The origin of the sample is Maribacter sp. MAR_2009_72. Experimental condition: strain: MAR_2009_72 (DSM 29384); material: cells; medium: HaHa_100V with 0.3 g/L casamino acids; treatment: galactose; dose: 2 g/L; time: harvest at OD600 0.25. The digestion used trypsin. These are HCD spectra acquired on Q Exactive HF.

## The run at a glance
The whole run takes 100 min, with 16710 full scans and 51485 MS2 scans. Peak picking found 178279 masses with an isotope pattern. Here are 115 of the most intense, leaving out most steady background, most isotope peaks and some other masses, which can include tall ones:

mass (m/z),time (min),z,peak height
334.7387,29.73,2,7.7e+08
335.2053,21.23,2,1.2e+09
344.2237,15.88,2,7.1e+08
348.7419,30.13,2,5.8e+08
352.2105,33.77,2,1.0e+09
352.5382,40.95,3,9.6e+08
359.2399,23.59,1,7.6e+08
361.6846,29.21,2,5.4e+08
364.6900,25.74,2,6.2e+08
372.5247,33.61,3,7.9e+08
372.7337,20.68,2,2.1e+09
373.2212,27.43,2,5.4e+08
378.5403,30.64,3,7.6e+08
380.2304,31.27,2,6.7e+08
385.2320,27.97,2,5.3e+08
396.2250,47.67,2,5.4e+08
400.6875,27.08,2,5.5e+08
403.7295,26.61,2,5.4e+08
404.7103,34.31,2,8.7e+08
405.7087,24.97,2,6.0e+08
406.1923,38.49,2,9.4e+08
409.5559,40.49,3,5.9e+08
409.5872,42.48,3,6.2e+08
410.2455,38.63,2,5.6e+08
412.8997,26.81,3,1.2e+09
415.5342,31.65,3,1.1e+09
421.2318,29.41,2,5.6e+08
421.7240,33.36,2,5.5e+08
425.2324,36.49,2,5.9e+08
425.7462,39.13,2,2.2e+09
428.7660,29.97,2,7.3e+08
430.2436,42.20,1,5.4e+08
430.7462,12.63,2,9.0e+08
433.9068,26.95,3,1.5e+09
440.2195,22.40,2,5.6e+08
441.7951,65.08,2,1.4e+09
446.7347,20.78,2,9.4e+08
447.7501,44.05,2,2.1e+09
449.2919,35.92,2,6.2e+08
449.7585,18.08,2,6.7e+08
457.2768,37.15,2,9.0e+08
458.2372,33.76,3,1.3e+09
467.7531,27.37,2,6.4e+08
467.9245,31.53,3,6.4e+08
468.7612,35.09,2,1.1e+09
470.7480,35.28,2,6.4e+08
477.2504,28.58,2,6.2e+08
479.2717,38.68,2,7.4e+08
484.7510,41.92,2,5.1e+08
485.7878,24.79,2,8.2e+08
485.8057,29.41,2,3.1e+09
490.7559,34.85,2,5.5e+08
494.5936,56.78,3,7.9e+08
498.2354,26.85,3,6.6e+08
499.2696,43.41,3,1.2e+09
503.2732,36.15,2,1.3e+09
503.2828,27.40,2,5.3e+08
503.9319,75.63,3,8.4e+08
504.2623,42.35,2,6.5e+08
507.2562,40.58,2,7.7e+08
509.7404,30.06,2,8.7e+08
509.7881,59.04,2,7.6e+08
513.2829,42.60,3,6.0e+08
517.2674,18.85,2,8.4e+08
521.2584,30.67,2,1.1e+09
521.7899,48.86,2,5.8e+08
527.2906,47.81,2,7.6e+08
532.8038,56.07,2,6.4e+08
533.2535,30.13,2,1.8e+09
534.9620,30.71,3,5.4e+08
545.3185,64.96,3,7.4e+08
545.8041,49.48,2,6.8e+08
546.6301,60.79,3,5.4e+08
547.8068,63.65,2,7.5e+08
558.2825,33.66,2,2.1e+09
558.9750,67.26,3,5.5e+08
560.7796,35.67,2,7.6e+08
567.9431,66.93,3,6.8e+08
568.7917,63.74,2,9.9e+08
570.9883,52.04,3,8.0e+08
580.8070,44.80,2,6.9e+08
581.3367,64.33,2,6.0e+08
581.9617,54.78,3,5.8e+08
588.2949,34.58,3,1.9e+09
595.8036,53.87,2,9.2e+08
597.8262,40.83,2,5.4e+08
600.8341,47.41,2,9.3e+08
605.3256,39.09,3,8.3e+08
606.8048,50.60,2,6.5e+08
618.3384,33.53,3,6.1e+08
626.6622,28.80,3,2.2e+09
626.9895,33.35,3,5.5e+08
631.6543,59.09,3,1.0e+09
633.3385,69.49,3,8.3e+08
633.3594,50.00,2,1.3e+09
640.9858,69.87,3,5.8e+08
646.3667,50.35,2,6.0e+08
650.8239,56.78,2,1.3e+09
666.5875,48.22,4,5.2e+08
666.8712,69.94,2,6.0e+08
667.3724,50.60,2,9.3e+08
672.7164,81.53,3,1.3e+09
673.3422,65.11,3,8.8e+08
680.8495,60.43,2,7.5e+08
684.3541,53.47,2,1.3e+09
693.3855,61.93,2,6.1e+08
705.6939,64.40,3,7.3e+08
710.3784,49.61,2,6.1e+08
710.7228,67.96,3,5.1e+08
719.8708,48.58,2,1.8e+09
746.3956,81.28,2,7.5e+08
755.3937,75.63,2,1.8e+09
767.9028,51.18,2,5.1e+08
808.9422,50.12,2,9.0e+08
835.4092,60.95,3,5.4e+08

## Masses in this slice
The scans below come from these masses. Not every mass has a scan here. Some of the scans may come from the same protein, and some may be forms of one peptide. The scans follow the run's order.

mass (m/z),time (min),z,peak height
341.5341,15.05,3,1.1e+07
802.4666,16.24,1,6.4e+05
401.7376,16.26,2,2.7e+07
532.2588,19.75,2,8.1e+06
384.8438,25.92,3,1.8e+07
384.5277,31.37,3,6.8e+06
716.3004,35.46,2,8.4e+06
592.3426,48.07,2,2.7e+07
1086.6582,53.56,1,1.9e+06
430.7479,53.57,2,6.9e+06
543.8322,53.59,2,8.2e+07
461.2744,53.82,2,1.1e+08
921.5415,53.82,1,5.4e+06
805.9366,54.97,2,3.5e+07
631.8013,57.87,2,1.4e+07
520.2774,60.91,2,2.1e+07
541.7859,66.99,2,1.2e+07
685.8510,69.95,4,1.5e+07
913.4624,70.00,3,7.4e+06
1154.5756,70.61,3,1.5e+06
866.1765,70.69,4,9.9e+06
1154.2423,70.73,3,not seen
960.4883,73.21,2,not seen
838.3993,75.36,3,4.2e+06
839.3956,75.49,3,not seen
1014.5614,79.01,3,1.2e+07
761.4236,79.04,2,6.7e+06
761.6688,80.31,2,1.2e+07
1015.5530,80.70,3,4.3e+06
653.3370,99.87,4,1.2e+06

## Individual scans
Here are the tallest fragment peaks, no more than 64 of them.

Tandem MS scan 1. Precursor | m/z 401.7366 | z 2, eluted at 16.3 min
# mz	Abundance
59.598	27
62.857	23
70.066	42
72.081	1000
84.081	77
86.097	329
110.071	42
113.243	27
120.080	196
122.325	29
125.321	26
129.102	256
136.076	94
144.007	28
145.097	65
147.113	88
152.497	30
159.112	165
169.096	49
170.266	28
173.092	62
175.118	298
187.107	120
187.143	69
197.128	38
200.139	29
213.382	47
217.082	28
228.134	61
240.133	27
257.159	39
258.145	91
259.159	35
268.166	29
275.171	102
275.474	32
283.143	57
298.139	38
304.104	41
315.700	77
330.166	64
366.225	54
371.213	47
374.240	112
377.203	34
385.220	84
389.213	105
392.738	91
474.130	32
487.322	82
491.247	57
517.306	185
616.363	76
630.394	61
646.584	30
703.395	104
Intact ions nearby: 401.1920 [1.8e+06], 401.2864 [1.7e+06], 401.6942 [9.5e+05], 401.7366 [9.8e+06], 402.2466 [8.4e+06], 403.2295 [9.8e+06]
Matches:
  VSEIVQK, probability 99%
Labelled peaks: immonium V (72.081); immonium L/I (86.097); y1-H2O (129.102); a2 (159.112); b2 (187.107); y3 (374.240); y6 (703.395); y2 (275.171); y2-NH3 (258.145); y1 (147.113); y4 (487.322); immonium K-NH3 (84.081); y5 (616.363); internal SEI (330.166); internal VQ (228.134); b2-H2O (169.096); y2-H2O (257.159); b3-H2O (298.139); internal VQ-CO (200.139); internal SE (217.082)

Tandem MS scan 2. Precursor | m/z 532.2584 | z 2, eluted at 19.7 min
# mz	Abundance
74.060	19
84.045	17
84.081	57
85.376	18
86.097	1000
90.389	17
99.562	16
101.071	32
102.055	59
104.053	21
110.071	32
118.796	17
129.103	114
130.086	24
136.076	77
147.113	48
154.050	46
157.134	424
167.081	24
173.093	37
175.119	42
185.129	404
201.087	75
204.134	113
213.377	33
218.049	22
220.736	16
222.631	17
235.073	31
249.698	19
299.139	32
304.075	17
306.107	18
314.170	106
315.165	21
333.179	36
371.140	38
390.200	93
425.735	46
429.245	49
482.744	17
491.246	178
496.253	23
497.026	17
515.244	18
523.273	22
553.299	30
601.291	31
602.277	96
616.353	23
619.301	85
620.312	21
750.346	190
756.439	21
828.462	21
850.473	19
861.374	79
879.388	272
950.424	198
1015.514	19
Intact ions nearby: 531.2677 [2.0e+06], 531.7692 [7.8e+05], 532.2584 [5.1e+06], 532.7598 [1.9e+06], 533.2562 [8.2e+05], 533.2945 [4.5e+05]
Matches:
  IAEMQTGEGK, probability 99%
Labelled peaks: immonium L/I (86.097); a2 (157.134); b2 (185.129); y8 (879.388); y9 (950.424); y7 (750.346); y5 (491.246); y1-H2O (129.103); y2 (204.134); b3 (314.170); y6-NH3 (602.277); y4 (390.200); y6 (619.301); y8-H2O (861.374); internal AE (201.087); immonium E (102.055); immonium K-NH3 (84.081); y1 (147.113); internal AE-CO (173.093); y3 (333.179); immonium Q (101.071); y6-H2O (601.291); y1-NH3 (130.086); immonium M (104.053); y3-H2O (315.165); immonium T (74.060); immonium E-H2O (84.045)

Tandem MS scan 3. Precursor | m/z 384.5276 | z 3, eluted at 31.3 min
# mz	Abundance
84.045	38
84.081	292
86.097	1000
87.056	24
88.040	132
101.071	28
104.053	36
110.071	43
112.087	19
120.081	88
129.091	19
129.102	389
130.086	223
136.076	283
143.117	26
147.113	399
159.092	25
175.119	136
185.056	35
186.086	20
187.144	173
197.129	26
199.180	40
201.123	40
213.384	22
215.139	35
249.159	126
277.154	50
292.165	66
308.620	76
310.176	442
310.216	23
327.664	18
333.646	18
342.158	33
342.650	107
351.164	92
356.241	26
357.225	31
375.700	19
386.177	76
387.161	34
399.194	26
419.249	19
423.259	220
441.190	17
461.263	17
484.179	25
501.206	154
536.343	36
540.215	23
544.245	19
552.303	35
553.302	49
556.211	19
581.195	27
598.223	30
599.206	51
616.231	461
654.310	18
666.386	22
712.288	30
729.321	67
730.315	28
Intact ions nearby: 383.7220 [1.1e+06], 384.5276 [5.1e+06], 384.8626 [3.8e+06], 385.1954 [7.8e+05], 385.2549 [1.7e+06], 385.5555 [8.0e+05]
Matches:
  DDRNDLIYK, probability 99%
Labelled peaks: immonium L/I (86.097); b5 (616.231); y2 (310.176); y1 (147.113); y1-H2O (129.102); immonium K-NH3 (84.081); immonium Y (136.076); y1-NH3 (130.086); y3 (423.259); b4 (501.206); a1 (88.040); internal IY-CO (249.159); b5^2+ (308.620); internal DRN (386.177); b6 (729.321); y2-H2O (292.165); b5-NH3 (599.206); internal IY (277.154); y4 (536.343); b3 (387.161); b5-H2O (598.223); b6-NH3 (712.288); b4-NH3 (484.179); immonium N (87.056); immonium R-NH3 (112.087); y7^2+ (461.263)

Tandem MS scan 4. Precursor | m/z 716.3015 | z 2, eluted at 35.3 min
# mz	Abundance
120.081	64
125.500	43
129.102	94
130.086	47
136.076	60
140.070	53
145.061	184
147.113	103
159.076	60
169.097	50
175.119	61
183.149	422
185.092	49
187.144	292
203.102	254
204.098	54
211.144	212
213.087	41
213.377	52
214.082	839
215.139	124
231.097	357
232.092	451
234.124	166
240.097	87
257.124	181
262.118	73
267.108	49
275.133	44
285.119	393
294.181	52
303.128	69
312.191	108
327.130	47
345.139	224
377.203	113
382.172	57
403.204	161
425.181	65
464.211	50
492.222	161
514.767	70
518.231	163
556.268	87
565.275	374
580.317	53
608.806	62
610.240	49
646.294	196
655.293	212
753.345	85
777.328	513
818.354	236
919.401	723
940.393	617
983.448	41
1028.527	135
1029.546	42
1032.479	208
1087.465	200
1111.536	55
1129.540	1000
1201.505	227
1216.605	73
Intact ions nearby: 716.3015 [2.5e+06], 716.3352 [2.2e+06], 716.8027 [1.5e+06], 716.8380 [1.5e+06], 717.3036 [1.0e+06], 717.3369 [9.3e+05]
Matches:
  TENFYMQDNNR, probability 99%
Labelled peaks: y7 (940.393); y6 (777.328); b2 (231.097); a2 (203.102); y9 (1201.505); b3 (345.139); y8 (1087.465); y5 (646.294); y4 (518.231); y3 (403.204); internal NFY (425.181); immonium F (120.081); y1 (175.119); immonium Y (136.076); b3-H2O (327.130); b2-H2O (213.087)
Likely co-fragmented peptide: SGSAPITYYDTEK [z=2] - b2 (145.061); y1 (147.113); b3 (232.092); b4 (303.128); y3 (377.203); y5 (655.293); y6 (818.354); y7 (919.401); y9 (1129.540)

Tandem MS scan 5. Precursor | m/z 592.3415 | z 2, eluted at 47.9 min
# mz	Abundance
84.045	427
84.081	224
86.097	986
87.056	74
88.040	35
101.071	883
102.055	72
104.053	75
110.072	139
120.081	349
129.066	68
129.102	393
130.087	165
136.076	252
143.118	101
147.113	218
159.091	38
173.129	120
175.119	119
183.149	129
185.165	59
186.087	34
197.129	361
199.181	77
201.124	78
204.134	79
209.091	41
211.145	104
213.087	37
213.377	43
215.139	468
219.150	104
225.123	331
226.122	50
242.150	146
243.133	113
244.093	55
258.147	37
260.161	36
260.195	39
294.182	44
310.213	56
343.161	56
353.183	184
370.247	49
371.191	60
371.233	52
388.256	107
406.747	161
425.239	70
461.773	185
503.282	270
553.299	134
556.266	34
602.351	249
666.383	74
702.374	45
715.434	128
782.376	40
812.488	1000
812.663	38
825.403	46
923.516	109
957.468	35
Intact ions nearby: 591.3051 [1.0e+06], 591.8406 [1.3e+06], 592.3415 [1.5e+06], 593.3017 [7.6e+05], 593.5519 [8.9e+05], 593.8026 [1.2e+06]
Matches:
  ELQPLVDQIK isolated at M+1, probability 99%
Labelled peaks: y7 (812.488); immonium L/I (86.097); immonium Q (101.071); a2 (215.139); immonium E-H2O (84.045); y1-H2O (129.102); b2-H2O (225.123); y4 (503.282); y5 (602.351); immonium K-NH3 (84.081); y1 (147.113); y8-H2O^2+ (461.773); b3-H2O (353.183); y1-NH3 (130.087); y7^2+ (406.747); internal LQ (242.150); internal PLVDQ (553.299); internal PL-CO (183.149); y6 (715.434); b2 (243.133); y8-NH3 (923.516); y3 (388.256); internal PL (211.145); internal PLVDQI (666.383); a1 (102.055); internal PLVD (425.239); b3 (371.191); internal VDQ (343.161); internal PLV (310.213); internal DQ (244.093); y3-NH3 (371.233); y3-H2O (370.247); y2 (260.195); immonium D (88.040)

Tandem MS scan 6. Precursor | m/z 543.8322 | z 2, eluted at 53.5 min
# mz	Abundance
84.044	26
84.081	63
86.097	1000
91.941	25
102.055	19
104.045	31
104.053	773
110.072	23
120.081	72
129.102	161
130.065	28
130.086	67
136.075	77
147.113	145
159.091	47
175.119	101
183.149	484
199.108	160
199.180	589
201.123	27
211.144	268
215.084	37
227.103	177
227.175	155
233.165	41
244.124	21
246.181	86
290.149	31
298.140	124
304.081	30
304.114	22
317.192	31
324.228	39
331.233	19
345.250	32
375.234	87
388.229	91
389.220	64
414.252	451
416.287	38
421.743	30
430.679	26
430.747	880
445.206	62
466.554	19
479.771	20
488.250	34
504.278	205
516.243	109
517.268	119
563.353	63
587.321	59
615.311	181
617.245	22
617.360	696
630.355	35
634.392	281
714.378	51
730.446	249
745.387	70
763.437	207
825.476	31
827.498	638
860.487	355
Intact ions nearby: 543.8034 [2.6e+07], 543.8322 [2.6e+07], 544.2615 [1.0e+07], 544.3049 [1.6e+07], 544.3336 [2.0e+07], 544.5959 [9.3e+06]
Matches:
  ILPEAFAVVK, probability 99%
Labelled peaks: immonium L/I (86.097); y8^2+ (430.747); y6-NH3 (617.360); a2 (199.180); internal LP-CO (183.149); y8 (860.487); y6 (634.392); internal LP (211.144); y7 (763.437); internal PEAFAV (615.311); internal PE (227.103); y1-H2O (129.102); internal PE-CO (199.108); b2 (227.175); y1 (147.113); internal PEA (298.140); internal PEAFA (516.243); y2 (246.181); immonium F (120.081); y1-NH3 (130.086); internal AFAV (389.220); immonium K-NH3 (84.081); y5 (563.353); internal PEAF (445.206); b3 (324.228); y4 (416.287); y3 (345.250); internal AFA (290.149); y8-H2O^2+ (421.743); immonium E-H2O (84.044); immonium E (102.055)
Likely co-fragmented peptide: YKYNWMDIEAAAR [z=3] - y1 (175.119); y3 (317.192); y4 (388.229); y6 (630.355); y7 (745.387)

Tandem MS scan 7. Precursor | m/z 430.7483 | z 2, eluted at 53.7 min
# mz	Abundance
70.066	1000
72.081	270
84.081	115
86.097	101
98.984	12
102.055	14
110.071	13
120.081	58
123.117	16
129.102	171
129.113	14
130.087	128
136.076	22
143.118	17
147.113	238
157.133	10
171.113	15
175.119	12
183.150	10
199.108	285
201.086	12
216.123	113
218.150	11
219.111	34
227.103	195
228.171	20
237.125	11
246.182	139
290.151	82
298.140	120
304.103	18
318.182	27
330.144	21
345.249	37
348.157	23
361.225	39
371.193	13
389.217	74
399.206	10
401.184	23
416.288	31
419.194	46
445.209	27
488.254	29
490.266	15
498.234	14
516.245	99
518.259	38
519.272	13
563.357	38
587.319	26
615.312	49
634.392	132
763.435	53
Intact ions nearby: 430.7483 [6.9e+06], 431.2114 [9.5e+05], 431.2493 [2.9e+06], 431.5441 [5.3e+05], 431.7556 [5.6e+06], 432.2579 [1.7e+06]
Compared with scan 6, the neutral mass is about 226.17 Da lighter. The two peak together, so the shorter may have broken off the longer in the ion source. Shared peaks include scan 6's y1, y2, y3, y4, y5, y6 and y7.
Matches:
  PEAFAVVK, probability 99%
Labelled peaks: immonium P (70.066); a2 (199.108); immonium V (72.081); y1 (147.113); b2 (227.103); y1-H2O (129.102); y2 (246.182); y6 (634.392); y1-NH3 (130.087); b3 (298.140); immonium K-NH3 (84.081); b5 (516.245); internal AFA (290.151); internal AFAV (389.217); immonium F (120.081); y7 (763.435); b6 (615.312); internal EAFA (419.194); y5 (563.357); y3 (345.249); internal AF (219.111); y4 (416.288); a5 (488.254); internal FAV (318.182); b4 (445.209); a6 (587.319); internal EAF (348.157); internal EAF-H2O (330.144); y2-H2O (228.171); internal AV-CO (143.118); internal AV (171.113); b5-H2O (498.234); immonium E (102.055); internal EA (201.086)

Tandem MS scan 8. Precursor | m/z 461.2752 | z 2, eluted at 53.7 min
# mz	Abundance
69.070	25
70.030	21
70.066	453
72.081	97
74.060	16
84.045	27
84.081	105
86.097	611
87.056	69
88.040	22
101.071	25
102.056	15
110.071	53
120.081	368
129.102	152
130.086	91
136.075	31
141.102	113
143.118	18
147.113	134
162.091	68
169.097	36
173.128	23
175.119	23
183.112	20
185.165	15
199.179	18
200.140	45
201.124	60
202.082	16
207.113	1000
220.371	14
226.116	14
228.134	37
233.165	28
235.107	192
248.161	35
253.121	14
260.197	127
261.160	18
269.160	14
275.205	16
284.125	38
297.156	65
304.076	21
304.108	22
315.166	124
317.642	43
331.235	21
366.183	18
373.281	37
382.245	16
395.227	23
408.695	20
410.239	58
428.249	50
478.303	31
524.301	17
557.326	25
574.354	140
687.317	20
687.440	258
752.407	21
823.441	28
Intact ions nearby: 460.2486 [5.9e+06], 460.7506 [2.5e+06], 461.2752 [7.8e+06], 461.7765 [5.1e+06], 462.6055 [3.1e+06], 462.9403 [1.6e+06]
Matches:
  SFINSILK, probability 98%
Labelled peaks: a2 (207.113); immonium L/I (86.097); immonium F (120.081); y6 (687.440); b2 (235.107); y1-H2O (129.102); y5 (574.354); y1 (147.113); y2 (260.197); internal INS (315.166); immonium K-NH3 (84.081); y1-NH3 (130.086); immonium N (87.056); internal INS-H2O (297.156); internal SI (201.124); internal INSI (428.249); internal IN-CO (200.140); internal IN (228.134); y3 (373.281); internal FI-CO (233.165); y5-NH3 (557.326); internal SI-CO (173.128); internal SI-H2O (183.112); internal FI (261.160); internal NS (202.082)

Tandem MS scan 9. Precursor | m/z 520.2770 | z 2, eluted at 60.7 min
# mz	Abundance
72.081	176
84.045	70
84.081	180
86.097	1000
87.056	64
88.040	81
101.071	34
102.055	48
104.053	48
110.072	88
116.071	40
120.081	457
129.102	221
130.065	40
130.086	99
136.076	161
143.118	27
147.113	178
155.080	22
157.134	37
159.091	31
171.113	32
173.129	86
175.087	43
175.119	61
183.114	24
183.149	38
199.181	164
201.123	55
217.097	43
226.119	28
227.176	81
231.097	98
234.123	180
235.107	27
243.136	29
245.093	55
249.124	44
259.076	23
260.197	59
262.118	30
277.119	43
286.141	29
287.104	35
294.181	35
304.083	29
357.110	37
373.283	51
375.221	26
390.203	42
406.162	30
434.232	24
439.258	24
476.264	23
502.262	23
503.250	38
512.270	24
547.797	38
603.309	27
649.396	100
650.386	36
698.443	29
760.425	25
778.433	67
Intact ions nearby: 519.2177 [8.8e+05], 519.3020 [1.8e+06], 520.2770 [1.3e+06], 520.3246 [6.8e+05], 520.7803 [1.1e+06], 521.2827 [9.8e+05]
Matches:
  NFEFELIK, probability 95%
Labelled peaks: immonium L/I (86.097); immonium F (120.081); y1-H2O (129.102); immonium K-NH3 (84.081); a2 (234.123); y1 (147.113); internal LI-CO (199.181); y5 (649.396); y1-NH3 (130.086); internal LI (227.176); immonium E-H2O (84.045); y6 (778.433); a1 (87.056); y2 (260.197); b2-NH3 (245.093); y3 (373.283); immonium E (102.055); internal FE-CO (249.124); internal FE (277.119); internal FEL (390.203); internal EFE (406.162); b2 (262.118); internal EL (243.136); y6-H2O (760.425)

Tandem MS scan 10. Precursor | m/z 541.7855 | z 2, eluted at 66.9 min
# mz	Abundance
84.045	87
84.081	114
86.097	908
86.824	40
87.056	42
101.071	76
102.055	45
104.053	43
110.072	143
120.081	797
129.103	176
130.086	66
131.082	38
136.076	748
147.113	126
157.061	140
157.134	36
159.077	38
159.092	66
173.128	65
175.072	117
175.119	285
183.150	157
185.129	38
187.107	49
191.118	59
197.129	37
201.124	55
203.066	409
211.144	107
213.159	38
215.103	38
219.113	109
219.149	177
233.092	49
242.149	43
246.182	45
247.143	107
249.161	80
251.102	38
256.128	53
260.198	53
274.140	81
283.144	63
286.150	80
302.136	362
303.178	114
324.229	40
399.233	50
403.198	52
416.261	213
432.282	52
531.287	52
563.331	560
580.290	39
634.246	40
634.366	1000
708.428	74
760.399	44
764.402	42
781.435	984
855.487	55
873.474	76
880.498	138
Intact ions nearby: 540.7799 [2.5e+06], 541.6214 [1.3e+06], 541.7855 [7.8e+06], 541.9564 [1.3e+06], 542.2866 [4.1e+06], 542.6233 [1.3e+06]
Matches:
  SDVFAFLQR, probability 99%
Labelled peaks: y5 (634.366); y6 (781.435); immonium L/I (86.097); immonium F (120.081); y4 (563.331); b2 (203.066); b3 (302.136); y1 (175.119); y3 (416.261); internal VF-CO (219.149); y7 (880.498); a2 (175.072); y2 (303.178); internal FA (219.113); internal VF (247.143); immonium Q-NH3 (84.045); a3 (274.140); y2-NH3 (286.150); immonium Q (101.071); internal FA-CO (191.118); y3-NH3 (399.233); internal DV-CO (187.107); internal LQ (242.149); y6-NH3 (764.402); internal DV (215.103)

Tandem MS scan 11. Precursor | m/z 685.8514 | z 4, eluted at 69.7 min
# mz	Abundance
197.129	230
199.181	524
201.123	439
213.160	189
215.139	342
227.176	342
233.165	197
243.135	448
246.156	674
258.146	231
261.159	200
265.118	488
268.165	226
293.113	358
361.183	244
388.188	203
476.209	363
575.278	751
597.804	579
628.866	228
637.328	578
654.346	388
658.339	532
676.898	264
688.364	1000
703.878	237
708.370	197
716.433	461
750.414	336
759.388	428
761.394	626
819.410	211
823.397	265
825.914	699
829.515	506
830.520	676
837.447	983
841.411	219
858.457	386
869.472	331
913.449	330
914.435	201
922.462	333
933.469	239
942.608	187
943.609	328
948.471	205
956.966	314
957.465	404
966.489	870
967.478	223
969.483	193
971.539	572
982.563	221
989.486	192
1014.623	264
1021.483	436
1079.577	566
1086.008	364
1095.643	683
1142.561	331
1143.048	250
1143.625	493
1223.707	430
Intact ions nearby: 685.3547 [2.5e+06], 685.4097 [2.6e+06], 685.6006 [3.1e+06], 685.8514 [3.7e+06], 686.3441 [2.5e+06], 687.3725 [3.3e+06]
Matches:
  DLVQRPHNYAIVDEVDSVLVDDAR isolated at M+2, probability 90%
Labelled peaks: y6 (688.364); y5 (575.278); b14^2+ (825.914); y2 (246.156); b13^2+ (761.394); b10^2+ (597.804); a2 (201.123); b11^2+ (654.346); y4 (476.209); y3 (361.183); b12^2+ (703.878); b17-H2O^2+ (967.478); y9 (989.486)

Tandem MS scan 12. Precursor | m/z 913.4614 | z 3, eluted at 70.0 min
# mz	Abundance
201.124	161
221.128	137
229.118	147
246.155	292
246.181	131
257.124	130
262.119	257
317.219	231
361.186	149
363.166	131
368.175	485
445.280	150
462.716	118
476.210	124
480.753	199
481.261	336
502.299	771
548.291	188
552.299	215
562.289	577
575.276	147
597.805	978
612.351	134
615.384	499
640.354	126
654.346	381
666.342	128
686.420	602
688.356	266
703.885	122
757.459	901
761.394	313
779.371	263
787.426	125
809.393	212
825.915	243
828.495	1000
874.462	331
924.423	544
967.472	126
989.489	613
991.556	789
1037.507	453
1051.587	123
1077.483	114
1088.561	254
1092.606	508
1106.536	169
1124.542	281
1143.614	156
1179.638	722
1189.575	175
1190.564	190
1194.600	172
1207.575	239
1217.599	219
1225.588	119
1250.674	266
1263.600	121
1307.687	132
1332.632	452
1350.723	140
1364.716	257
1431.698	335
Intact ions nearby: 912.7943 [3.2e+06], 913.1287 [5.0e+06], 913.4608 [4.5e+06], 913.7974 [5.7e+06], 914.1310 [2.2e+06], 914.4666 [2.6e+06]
Matches:
  DLVQRPHNYAIVDEVDSVLVDDAR, probability 99%
Labelled peaks: b10^2+ (597.805); y9 (989.489); b9^2+ (562.289); y12 (1332.632); b11^2+ (654.346); y13 (1431.698); y8 (874.462); b13^2+ (761.394); y2 (246.155); y6 (688.356); y10 (1088.561); b14^2+ (825.915); y11 (1217.599); b8^2+ (480.753); b10 (1194.600); b9-NH3 (1106.536); a2 (201.124); y3 (361.186); b2 (229.118); y5 (575.276); b5 (612.351); b11 (1307.687); b17-H2O^2+ (967.472); y7 (787.426); y4 (476.210); b12^2+ (703.885)

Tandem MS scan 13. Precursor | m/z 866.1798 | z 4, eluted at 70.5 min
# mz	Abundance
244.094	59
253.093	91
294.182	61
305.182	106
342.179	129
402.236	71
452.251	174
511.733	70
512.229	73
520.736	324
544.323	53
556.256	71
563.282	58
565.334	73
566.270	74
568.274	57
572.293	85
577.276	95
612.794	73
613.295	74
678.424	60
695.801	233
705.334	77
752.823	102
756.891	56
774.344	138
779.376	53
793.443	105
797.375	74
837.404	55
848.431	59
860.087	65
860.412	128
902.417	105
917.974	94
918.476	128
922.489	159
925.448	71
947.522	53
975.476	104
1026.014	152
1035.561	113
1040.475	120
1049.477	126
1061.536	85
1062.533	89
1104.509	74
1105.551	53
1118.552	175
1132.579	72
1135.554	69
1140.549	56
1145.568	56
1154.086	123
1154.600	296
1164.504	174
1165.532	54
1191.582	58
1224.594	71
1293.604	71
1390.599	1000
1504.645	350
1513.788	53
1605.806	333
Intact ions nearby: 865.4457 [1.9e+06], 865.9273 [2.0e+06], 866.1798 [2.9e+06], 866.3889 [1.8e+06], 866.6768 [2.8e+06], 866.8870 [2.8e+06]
Matches:
  DHKTDSIQDLANATDTKPTDQELEDLIFASK isolated at M+2, probability 99%
Labelled peaks: y14 (1605.806); b9^2+ (520.736); y20^2+ (1118.552); y4 (452.251); y8 (922.489); y18^2+ (1026.014); y16^2+ isotope (918.476); y21^2+ (1154.086); b9 (1040.475); y9 (1035.561); y3 (305.182); y7 (793.443); y17^2+ (975.476); b10^2+ (577.276); y16^2+ (917.974); b2 (253.093); y19^2+ (1061.536); b13^2+ (705.334); b7 (797.375); b11^2+ isotope (613.295); y5 (565.334); b11^2+ (612.794); b9-NH3^2+ (512.229); b8 (925.448); b11 (1224.594); b9-H2O^2+ (511.733); b10-H2O (1135.554); y6 (678.424); internal QD (244.094); b10-H2O^2+ (568.274); y21-NH3^2+ (1145.568); b7-H2O (779.376)

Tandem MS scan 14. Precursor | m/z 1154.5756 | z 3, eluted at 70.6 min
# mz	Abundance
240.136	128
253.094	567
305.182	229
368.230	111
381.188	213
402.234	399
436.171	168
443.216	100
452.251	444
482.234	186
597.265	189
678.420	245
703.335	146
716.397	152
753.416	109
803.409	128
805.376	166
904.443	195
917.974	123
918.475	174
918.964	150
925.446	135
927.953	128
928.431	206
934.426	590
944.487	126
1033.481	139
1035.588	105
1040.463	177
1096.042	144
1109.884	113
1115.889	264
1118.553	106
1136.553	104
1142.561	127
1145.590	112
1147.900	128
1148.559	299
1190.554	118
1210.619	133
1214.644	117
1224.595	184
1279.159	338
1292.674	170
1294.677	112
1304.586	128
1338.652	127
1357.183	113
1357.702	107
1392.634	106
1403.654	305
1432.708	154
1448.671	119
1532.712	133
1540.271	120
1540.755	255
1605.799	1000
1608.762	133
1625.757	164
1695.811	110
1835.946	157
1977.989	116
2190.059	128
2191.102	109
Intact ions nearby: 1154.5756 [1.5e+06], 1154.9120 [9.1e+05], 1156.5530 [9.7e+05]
Matches:
  DHKTDSIQDLANATDTKPTDQELEDLIFASK isolated at M+2, probability 90%
Labelled peaks: y14 (1605.799); b2 (253.094); y4 (452.251); b21^2+ (1148.559); y6 (678.420); y3 (305.182); b3 (381.188); b5 (597.265); b4 (482.234); b11 (1224.595); b9 (1040.463); y16^2+ isotope (918.475); y11 (1292.674); b15 (1625.757); b8 (925.446); y22^2+ (1210.619); b17^2+ (927.953); y14^2+ (803.409); p-H2O^3+ (1147.900); b12 (1338.652); y16^2+ (917.974); y28^2+ (1540.271); y20^2+ (1118.553); b13-NH3 (1392.634); y9 (1035.588)

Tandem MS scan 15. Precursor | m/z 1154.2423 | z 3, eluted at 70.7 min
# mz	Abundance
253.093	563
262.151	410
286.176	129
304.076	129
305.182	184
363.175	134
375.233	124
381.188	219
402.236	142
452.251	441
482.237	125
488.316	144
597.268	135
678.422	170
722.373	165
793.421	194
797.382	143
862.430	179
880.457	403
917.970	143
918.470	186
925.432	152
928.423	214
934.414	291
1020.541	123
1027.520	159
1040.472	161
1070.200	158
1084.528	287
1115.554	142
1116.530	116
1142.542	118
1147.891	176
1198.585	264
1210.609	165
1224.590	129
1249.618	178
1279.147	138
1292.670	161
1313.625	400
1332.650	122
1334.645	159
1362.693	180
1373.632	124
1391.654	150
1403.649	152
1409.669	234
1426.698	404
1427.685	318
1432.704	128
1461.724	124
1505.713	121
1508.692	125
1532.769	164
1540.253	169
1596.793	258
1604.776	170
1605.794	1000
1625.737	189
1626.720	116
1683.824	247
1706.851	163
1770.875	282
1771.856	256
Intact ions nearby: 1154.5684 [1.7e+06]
Matches:
  DHKTDSIQDLANATDTKPTDQELEDLIFASK isolated at M+1, probability 90%
Labelled peaks: y14 (1605.794); b2 (253.093); y4 (452.251); b20^2+ (1084.528); b13 (1409.669); b3 (381.188); b15 (1625.737); y16^2+ isotope (918.470); y3 (305.182); p-H2O^3+ (1147.891); y6 (678.422); b29-H2O^2+ (1604.776); y28^2+ (1540.253); y22^2+ (1210.609); y11 (1292.670); b9 (1040.472); b8 (925.432); b25^2+ (1391.654); b7 (797.382); y16^2+ (917.970); y30^3+ (1115.554); b5 (597.268); b3-H2O (363.175); b11 (1224.590); b4 (482.237)

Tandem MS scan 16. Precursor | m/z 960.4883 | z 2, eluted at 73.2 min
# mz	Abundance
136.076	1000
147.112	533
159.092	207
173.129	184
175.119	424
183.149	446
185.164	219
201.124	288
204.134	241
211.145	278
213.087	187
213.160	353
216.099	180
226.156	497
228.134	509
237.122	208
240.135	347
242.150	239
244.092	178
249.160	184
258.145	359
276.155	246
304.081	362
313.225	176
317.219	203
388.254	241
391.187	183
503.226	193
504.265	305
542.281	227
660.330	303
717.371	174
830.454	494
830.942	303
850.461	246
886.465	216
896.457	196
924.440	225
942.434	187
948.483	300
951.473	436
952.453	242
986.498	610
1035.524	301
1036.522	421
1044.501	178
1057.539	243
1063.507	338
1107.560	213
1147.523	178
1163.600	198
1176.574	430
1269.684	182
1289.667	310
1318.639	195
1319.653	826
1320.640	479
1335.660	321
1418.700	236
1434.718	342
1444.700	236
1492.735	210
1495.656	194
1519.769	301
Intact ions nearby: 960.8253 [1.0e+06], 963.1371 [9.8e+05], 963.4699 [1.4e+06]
Matches:
  EMPKVDEDLLFVIDEK, probability 85%
Labelled peaks: y1 (147.112); y14^2+ (830.454); p-H2O^2+ (951.473); y2-H2O (258.145); y12 (1434.718); y11 (1335.660); y4 (504.265); y2 (276.155); y11-NH3 (1318.639); y3 (391.187)

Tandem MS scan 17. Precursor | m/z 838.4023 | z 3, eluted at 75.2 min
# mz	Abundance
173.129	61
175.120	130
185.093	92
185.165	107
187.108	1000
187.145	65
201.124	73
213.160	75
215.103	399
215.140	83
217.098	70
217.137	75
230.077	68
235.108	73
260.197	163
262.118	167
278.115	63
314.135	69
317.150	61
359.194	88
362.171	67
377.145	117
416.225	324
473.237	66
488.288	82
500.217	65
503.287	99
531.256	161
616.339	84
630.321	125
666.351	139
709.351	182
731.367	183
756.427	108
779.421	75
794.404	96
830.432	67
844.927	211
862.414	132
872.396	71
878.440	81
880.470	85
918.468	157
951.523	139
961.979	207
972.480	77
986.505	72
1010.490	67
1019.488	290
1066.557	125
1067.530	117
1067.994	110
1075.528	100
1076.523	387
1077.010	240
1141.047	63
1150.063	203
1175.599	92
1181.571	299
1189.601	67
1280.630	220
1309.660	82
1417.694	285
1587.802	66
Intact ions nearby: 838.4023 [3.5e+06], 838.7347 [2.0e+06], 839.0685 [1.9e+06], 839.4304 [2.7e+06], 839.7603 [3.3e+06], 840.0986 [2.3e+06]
Matches:
  DVFNDSFTGIHVDDATLYNEIK, probability 99%
Labelled peaks: a2 (187.108); b2 (215.103); y19^2+ (1076.523); y10 (1181.571); y18^2+ (1019.488); y12 (1417.694); y11 (1280.630); y15^2+ (844.927); y17^2+ (961.979); y20^2+ (1150.063); y12^2+ (709.351); internal FN (262.118); y2 (260.197); y16^2+ (918.468); y8 (951.523); y5 (666.351); y9 (1066.557); internal FND (377.145); y19-NH3^2+ (1067.994); y4 (503.287); y14^2+ (794.404); y7 (880.470); internal TL (215.140); y6 (779.421); internal SF (235.108); internal SF-H2O (217.098); internal ND (230.077); y18-H2O^2+ (1010.490); b3 (362.171); y14 (1587.802); internal TL-CO (187.145); internal YN (278.115); y20-H2O^2+ (1141.047)

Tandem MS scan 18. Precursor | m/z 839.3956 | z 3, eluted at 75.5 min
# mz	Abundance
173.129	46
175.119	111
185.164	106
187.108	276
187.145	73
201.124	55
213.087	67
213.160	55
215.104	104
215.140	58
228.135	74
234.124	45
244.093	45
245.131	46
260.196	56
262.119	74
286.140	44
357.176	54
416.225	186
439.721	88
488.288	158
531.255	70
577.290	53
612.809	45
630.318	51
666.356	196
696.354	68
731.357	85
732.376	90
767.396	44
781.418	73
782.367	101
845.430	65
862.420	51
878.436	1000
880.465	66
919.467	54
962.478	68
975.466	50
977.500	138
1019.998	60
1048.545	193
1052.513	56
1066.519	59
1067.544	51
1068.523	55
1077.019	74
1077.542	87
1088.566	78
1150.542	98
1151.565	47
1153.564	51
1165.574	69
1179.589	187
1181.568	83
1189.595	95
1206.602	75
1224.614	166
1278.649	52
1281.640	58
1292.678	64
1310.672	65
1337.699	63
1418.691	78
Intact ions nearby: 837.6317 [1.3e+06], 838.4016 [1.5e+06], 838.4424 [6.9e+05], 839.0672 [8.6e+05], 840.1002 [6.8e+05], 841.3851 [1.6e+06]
Matches:
  DVFN[Deamidated]DSFTGIHVDDATLYNEIK isolated at M+2, probability 45%
  DVFNDSFTGIHVDDATLYN[Deamidated]EIK isolated at M+2, probability 15%
Labelled peaks, taking the likeliest candidate: a2 (187.108); y5 (666.356); y9-H2O (1048.545); b2 (215.104); y20^2+ (1150.542); y10 (1181.568); y19^2+ (1077.019); y7 (880.465); y2 (260.196)

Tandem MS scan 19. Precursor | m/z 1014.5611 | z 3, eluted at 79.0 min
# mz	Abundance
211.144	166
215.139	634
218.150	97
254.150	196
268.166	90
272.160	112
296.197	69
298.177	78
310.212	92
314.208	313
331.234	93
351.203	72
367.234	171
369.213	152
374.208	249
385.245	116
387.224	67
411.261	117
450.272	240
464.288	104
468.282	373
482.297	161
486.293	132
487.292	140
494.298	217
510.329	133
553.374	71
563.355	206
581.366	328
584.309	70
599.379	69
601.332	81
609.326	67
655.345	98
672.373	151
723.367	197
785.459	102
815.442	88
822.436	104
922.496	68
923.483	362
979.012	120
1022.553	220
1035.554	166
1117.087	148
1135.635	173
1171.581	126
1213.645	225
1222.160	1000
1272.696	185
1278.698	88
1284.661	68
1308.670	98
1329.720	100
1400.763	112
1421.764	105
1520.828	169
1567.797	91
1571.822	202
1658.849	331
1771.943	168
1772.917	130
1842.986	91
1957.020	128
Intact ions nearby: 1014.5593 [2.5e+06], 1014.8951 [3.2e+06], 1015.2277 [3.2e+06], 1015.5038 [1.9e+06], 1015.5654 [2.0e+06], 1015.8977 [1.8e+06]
Matches:
  TLVATLPLYLNALSGNGAHLVTVNDYLAK, probability 99%
Labelled peaks: y23^2+ (1222.160); b2 (215.139); b5-H2O (468.282); y8 (923.483); y16 (1658.849); b6-H2O (581.366); b3 (314.208); internal PLY (374.208); y23-NH3^2+ (1213.645); y9 (1022.553); y4 (494.298); y15 (1571.822); y6 (723.367); internal VAT-H2O (254.150); y11 (1272.696); y10 (1135.635); b4-H2O (367.234); y17 (1771.943); y20^2+ (1035.554); internal LP (211.144); y12^2+ (672.373); y21^2+ (1117.087); internal LPLY (487.292); b5 (486.293); y19 (1957.020); y19^2+ (979.012); b4 (385.245); y13 (1400.763); internal VAT (272.160); y7 (822.436); y2 (218.150); y3 (331.234); y18 (1842.986); y24^2+ (1278.698); internal PLYLN (601.332); b3-H2O (296.197); b6 (599.379); y5 (609.326)

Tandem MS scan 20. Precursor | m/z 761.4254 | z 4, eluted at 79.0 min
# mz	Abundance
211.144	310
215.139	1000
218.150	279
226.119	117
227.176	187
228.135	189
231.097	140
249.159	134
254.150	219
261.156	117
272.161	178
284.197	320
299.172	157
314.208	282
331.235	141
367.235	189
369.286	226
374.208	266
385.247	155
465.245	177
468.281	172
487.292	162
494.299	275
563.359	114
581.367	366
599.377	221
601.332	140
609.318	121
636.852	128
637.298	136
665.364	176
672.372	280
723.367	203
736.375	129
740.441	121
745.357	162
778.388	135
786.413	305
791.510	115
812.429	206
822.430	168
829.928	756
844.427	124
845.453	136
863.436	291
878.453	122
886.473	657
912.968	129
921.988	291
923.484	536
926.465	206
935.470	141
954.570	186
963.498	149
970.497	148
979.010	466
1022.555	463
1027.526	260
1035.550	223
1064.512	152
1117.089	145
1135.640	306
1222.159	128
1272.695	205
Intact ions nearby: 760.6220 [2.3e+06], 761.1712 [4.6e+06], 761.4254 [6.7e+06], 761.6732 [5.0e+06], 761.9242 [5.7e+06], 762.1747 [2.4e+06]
Matches:
  TLVATLPLYLNALSGNGAHLVTVNDYLAK isolated at M+1, probability 99%
Labelled peaks: b2 (215.139); y16^2+ (829.928); y17^2+ (886.473); y8 (923.484); y19^2+ (979.010); y9 (1022.555); b6-H2O (581.367); internal LVA (284.197); internal LP (211.144); y10 (1135.640); y15^2+ (786.413); y18^2+ (921.988); b3 (314.208); y12^2+ (672.372); y2 (218.150); y4 (494.299); internal PLY (374.208); y20^2+ (1035.550); b6 (599.377); internal VAT-H2O (254.150); y11 (1272.695); y6 (723.367); b4-H2O (367.235); internal LN (228.135); b9-H2O (954.570); internal VAT (272.161); b5-H2O (468.281); y7 (822.430); internal LPLY (487.292); internal LNA (299.172); b4 (385.247); y19-NH3^2+ (970.497); y21^2+ (1117.089); y3 (331.235); internal PLYLN (601.332); y11^2+ (636.852); y23^2+ (1222.159); y5 (609.318); b8-H2O (791.510)

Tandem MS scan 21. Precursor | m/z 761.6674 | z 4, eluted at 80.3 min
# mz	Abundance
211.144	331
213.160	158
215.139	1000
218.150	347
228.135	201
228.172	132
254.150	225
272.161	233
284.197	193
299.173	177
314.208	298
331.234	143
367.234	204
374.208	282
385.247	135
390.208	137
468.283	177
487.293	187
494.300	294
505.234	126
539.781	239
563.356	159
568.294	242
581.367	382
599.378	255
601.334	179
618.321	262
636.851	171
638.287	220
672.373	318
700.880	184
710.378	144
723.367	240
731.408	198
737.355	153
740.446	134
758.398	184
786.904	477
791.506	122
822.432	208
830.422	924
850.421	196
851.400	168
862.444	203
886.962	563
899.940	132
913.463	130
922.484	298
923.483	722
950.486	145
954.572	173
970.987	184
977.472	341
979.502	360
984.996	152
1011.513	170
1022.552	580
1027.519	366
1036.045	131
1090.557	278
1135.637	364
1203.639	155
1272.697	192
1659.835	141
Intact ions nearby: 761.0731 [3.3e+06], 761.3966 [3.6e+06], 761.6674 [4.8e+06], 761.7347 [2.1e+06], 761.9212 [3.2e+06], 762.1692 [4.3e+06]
Matches:
  TLVATLPLYLNALSGN[Deamidated]GAHLVTVNDYLAK isolated at M+1, probability 90%
Labelled peaks: b2 (215.139); y16^2+ (830.422); y8 (923.483); y9 (1022.552); y17^2+ (886.962); y15^2+ (786.904); b6-H2O (581.367); y10 (1135.637); y19^2+ (979.502); y2 (218.150); internal LP (211.144); y12^2+ (672.373); b3 (314.208); y18^2+ (922.484); y4 (494.300); internal PLY (374.208); b6 (599.378); y6 (723.367); internal VAT (272.161); internal VAT-H2O (254.150); y7 (822.432); b4-H2O (367.234); internal LN (228.135); internal LVA (284.197); y11 (1272.697); internal LPLY (487.293); y19-NH3^2+ (970.987); y14^2+ (758.398); y13^2+ (700.880); internal PLYLN (601.334); b5-H2O (468.283); internal LNA (299.173); b9-H2O (954.572); y11^2+ (636.851); internal LV (213.160); y3 (331.234); y16 (1659.835); b4 (385.247); y20^2+ (1036.045); b8-H2O (791.506)

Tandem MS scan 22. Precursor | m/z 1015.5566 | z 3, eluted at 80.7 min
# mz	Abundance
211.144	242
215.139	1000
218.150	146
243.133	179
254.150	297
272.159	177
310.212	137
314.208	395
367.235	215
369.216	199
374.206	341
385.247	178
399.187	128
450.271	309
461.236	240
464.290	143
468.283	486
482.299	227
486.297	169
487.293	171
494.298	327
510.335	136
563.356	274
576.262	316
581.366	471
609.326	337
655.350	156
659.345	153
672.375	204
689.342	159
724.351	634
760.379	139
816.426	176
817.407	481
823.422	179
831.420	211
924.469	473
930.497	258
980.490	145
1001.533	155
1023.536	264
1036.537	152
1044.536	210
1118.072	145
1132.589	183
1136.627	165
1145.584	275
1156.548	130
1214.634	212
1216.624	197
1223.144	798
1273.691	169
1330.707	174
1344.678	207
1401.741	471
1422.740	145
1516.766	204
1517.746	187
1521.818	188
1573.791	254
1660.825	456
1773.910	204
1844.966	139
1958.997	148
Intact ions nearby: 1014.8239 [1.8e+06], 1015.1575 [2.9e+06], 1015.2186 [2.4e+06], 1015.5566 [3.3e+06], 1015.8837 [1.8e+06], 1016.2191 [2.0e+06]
Matches:
  TLVATLPLYLNALSGNGAHLVTVN[Deamidated]DYLAK isolated at M+2, probability 90%
Labelled peaks: b2 (215.139); y6 (724.351); b5-H2O (468.283); y8 (924.469); b6-H2O (581.366); y13 (1401.741); b3 (314.208); internal PLY (374.206); y5 (609.326); y4 (494.298); internal VAT-H2O (254.150); y9 (1023.536); b4-H2O (367.235); internal PLYLNA (672.375); y7 (823.422); b4 (385.247); internal VAT (272.159); internal LPLY (487.293); b5 (486.297); y11 (1273.691); y10 (1136.627); y2 (218.150)

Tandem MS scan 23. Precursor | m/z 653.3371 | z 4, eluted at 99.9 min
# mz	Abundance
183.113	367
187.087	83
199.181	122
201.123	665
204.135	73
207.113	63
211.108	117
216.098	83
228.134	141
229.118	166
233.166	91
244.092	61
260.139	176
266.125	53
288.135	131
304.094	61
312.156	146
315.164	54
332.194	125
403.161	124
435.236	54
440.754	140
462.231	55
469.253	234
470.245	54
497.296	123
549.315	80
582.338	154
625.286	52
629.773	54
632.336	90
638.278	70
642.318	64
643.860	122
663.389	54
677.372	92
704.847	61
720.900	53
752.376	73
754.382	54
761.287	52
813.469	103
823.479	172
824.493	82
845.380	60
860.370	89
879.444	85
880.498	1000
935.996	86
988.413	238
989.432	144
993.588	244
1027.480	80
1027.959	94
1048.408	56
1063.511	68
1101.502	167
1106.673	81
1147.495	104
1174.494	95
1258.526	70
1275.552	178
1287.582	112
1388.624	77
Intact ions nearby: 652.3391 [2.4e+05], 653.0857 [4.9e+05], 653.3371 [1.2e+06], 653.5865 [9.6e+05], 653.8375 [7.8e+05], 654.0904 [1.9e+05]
Matches:
  EVTWDMVHYDVQLIGGIALHQGK isolated at M+1, probability 90%
Labelled peaks: y9 (880.498); a2 (201.123); y10 (993.588); y4 (469.253); internal TW-CO (260.139); y8 (823.479); b2 (229.118); y5 (582.338); b3-H2O (312.156); internal VQ (228.134); y9^2+ (440.754); internal TW (288.135); y3 (332.194); internal TWD (403.161); y10^2+ (497.296); b2-H2O (211.108); y11 (1106.673); y2 (204.135); b10-H2O (1258.526); b10-H2O^2+ (629.773); y3-NH3 (315.164); internal HQ (266.125)

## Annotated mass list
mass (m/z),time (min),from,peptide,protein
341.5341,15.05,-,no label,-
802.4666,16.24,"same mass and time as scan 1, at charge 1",VSEIVQK,a variant or close relative of secA
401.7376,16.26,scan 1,VSEIVQK,a variant or close relative of secA
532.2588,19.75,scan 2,IAEMQTGEGK,secA
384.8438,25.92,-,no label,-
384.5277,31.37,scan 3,DDRNDLIYK,a variant or close relative of secA
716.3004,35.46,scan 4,TENFYMQDNNR,a variant or close relative of secA
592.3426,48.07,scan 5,ELQPLVDQIK isolated at M+1,a variant or close relative of secA
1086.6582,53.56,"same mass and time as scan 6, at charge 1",ILPEAFAVVK,secA
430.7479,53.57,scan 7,PEAFAVVK,secA
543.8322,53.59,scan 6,ILPEAFAVVK,secA
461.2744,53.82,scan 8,SFINSILK,secA
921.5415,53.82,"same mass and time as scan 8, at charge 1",SFINSILK,secA
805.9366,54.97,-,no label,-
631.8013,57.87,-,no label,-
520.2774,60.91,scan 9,NFEFELIK,a variant or close relative of secA
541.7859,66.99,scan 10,SDVFAFLQR,-
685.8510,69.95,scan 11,DLVQRPHNYAIVDEVDSVLVDDAR isolated at M+2,secA
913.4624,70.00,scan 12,DLVQRPHNYAIVDEVDSVLVDDAR,secA
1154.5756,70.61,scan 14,DHKTDSIQDLANATDTKPTDQELEDLIFASK isolated at M+2,-
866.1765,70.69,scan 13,DHKTDSIQDLANATDTKPTDQELEDLIFASK isolated at M+2,-
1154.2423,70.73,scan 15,DHKTDSIQDLANATDTKPTDQELEDLIFASK isolated at M+1,-
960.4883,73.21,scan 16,EMPKVDEDLLFVIDEK,a variant or close relative of secA
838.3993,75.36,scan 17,DVFNDSFTGIHVDDATLYNEIK,-
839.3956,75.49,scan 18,DVFN[Deamidated]DSFTGIHVDDATLYNEIK isolated at M+2 (only a guess),-
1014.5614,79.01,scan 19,TLVATLPLYLNALSGNGAHLVTVNDYLAK,secA
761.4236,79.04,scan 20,TLVATLPLYLNALSGNGAHLVTVNDYLAK isolated at M+1,secA
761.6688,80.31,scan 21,TLVATLPLYLNALSGN[Deamidated]GAHLVTVNDYLAK isolated at M+1,secA
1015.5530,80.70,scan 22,TLVATLPLYLNALSGNGAHLVTVN[Deamidated]DYLAK isolated at M+2,secA
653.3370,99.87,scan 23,EVTWDMVHYDVQLIGGIALHQGK isolated at M+1,a variant or close relative of secA

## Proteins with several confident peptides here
- Scans 1, 2, 3, 4, 5, 6, 7, 8, 9, 11, 12, 16, 19, 20, 21, 22 and 23: 13 peptides of Protein translocase subunit SecA (secA, A0A1H4PLU9, Maribacter dokdonensis) or of its close relatives.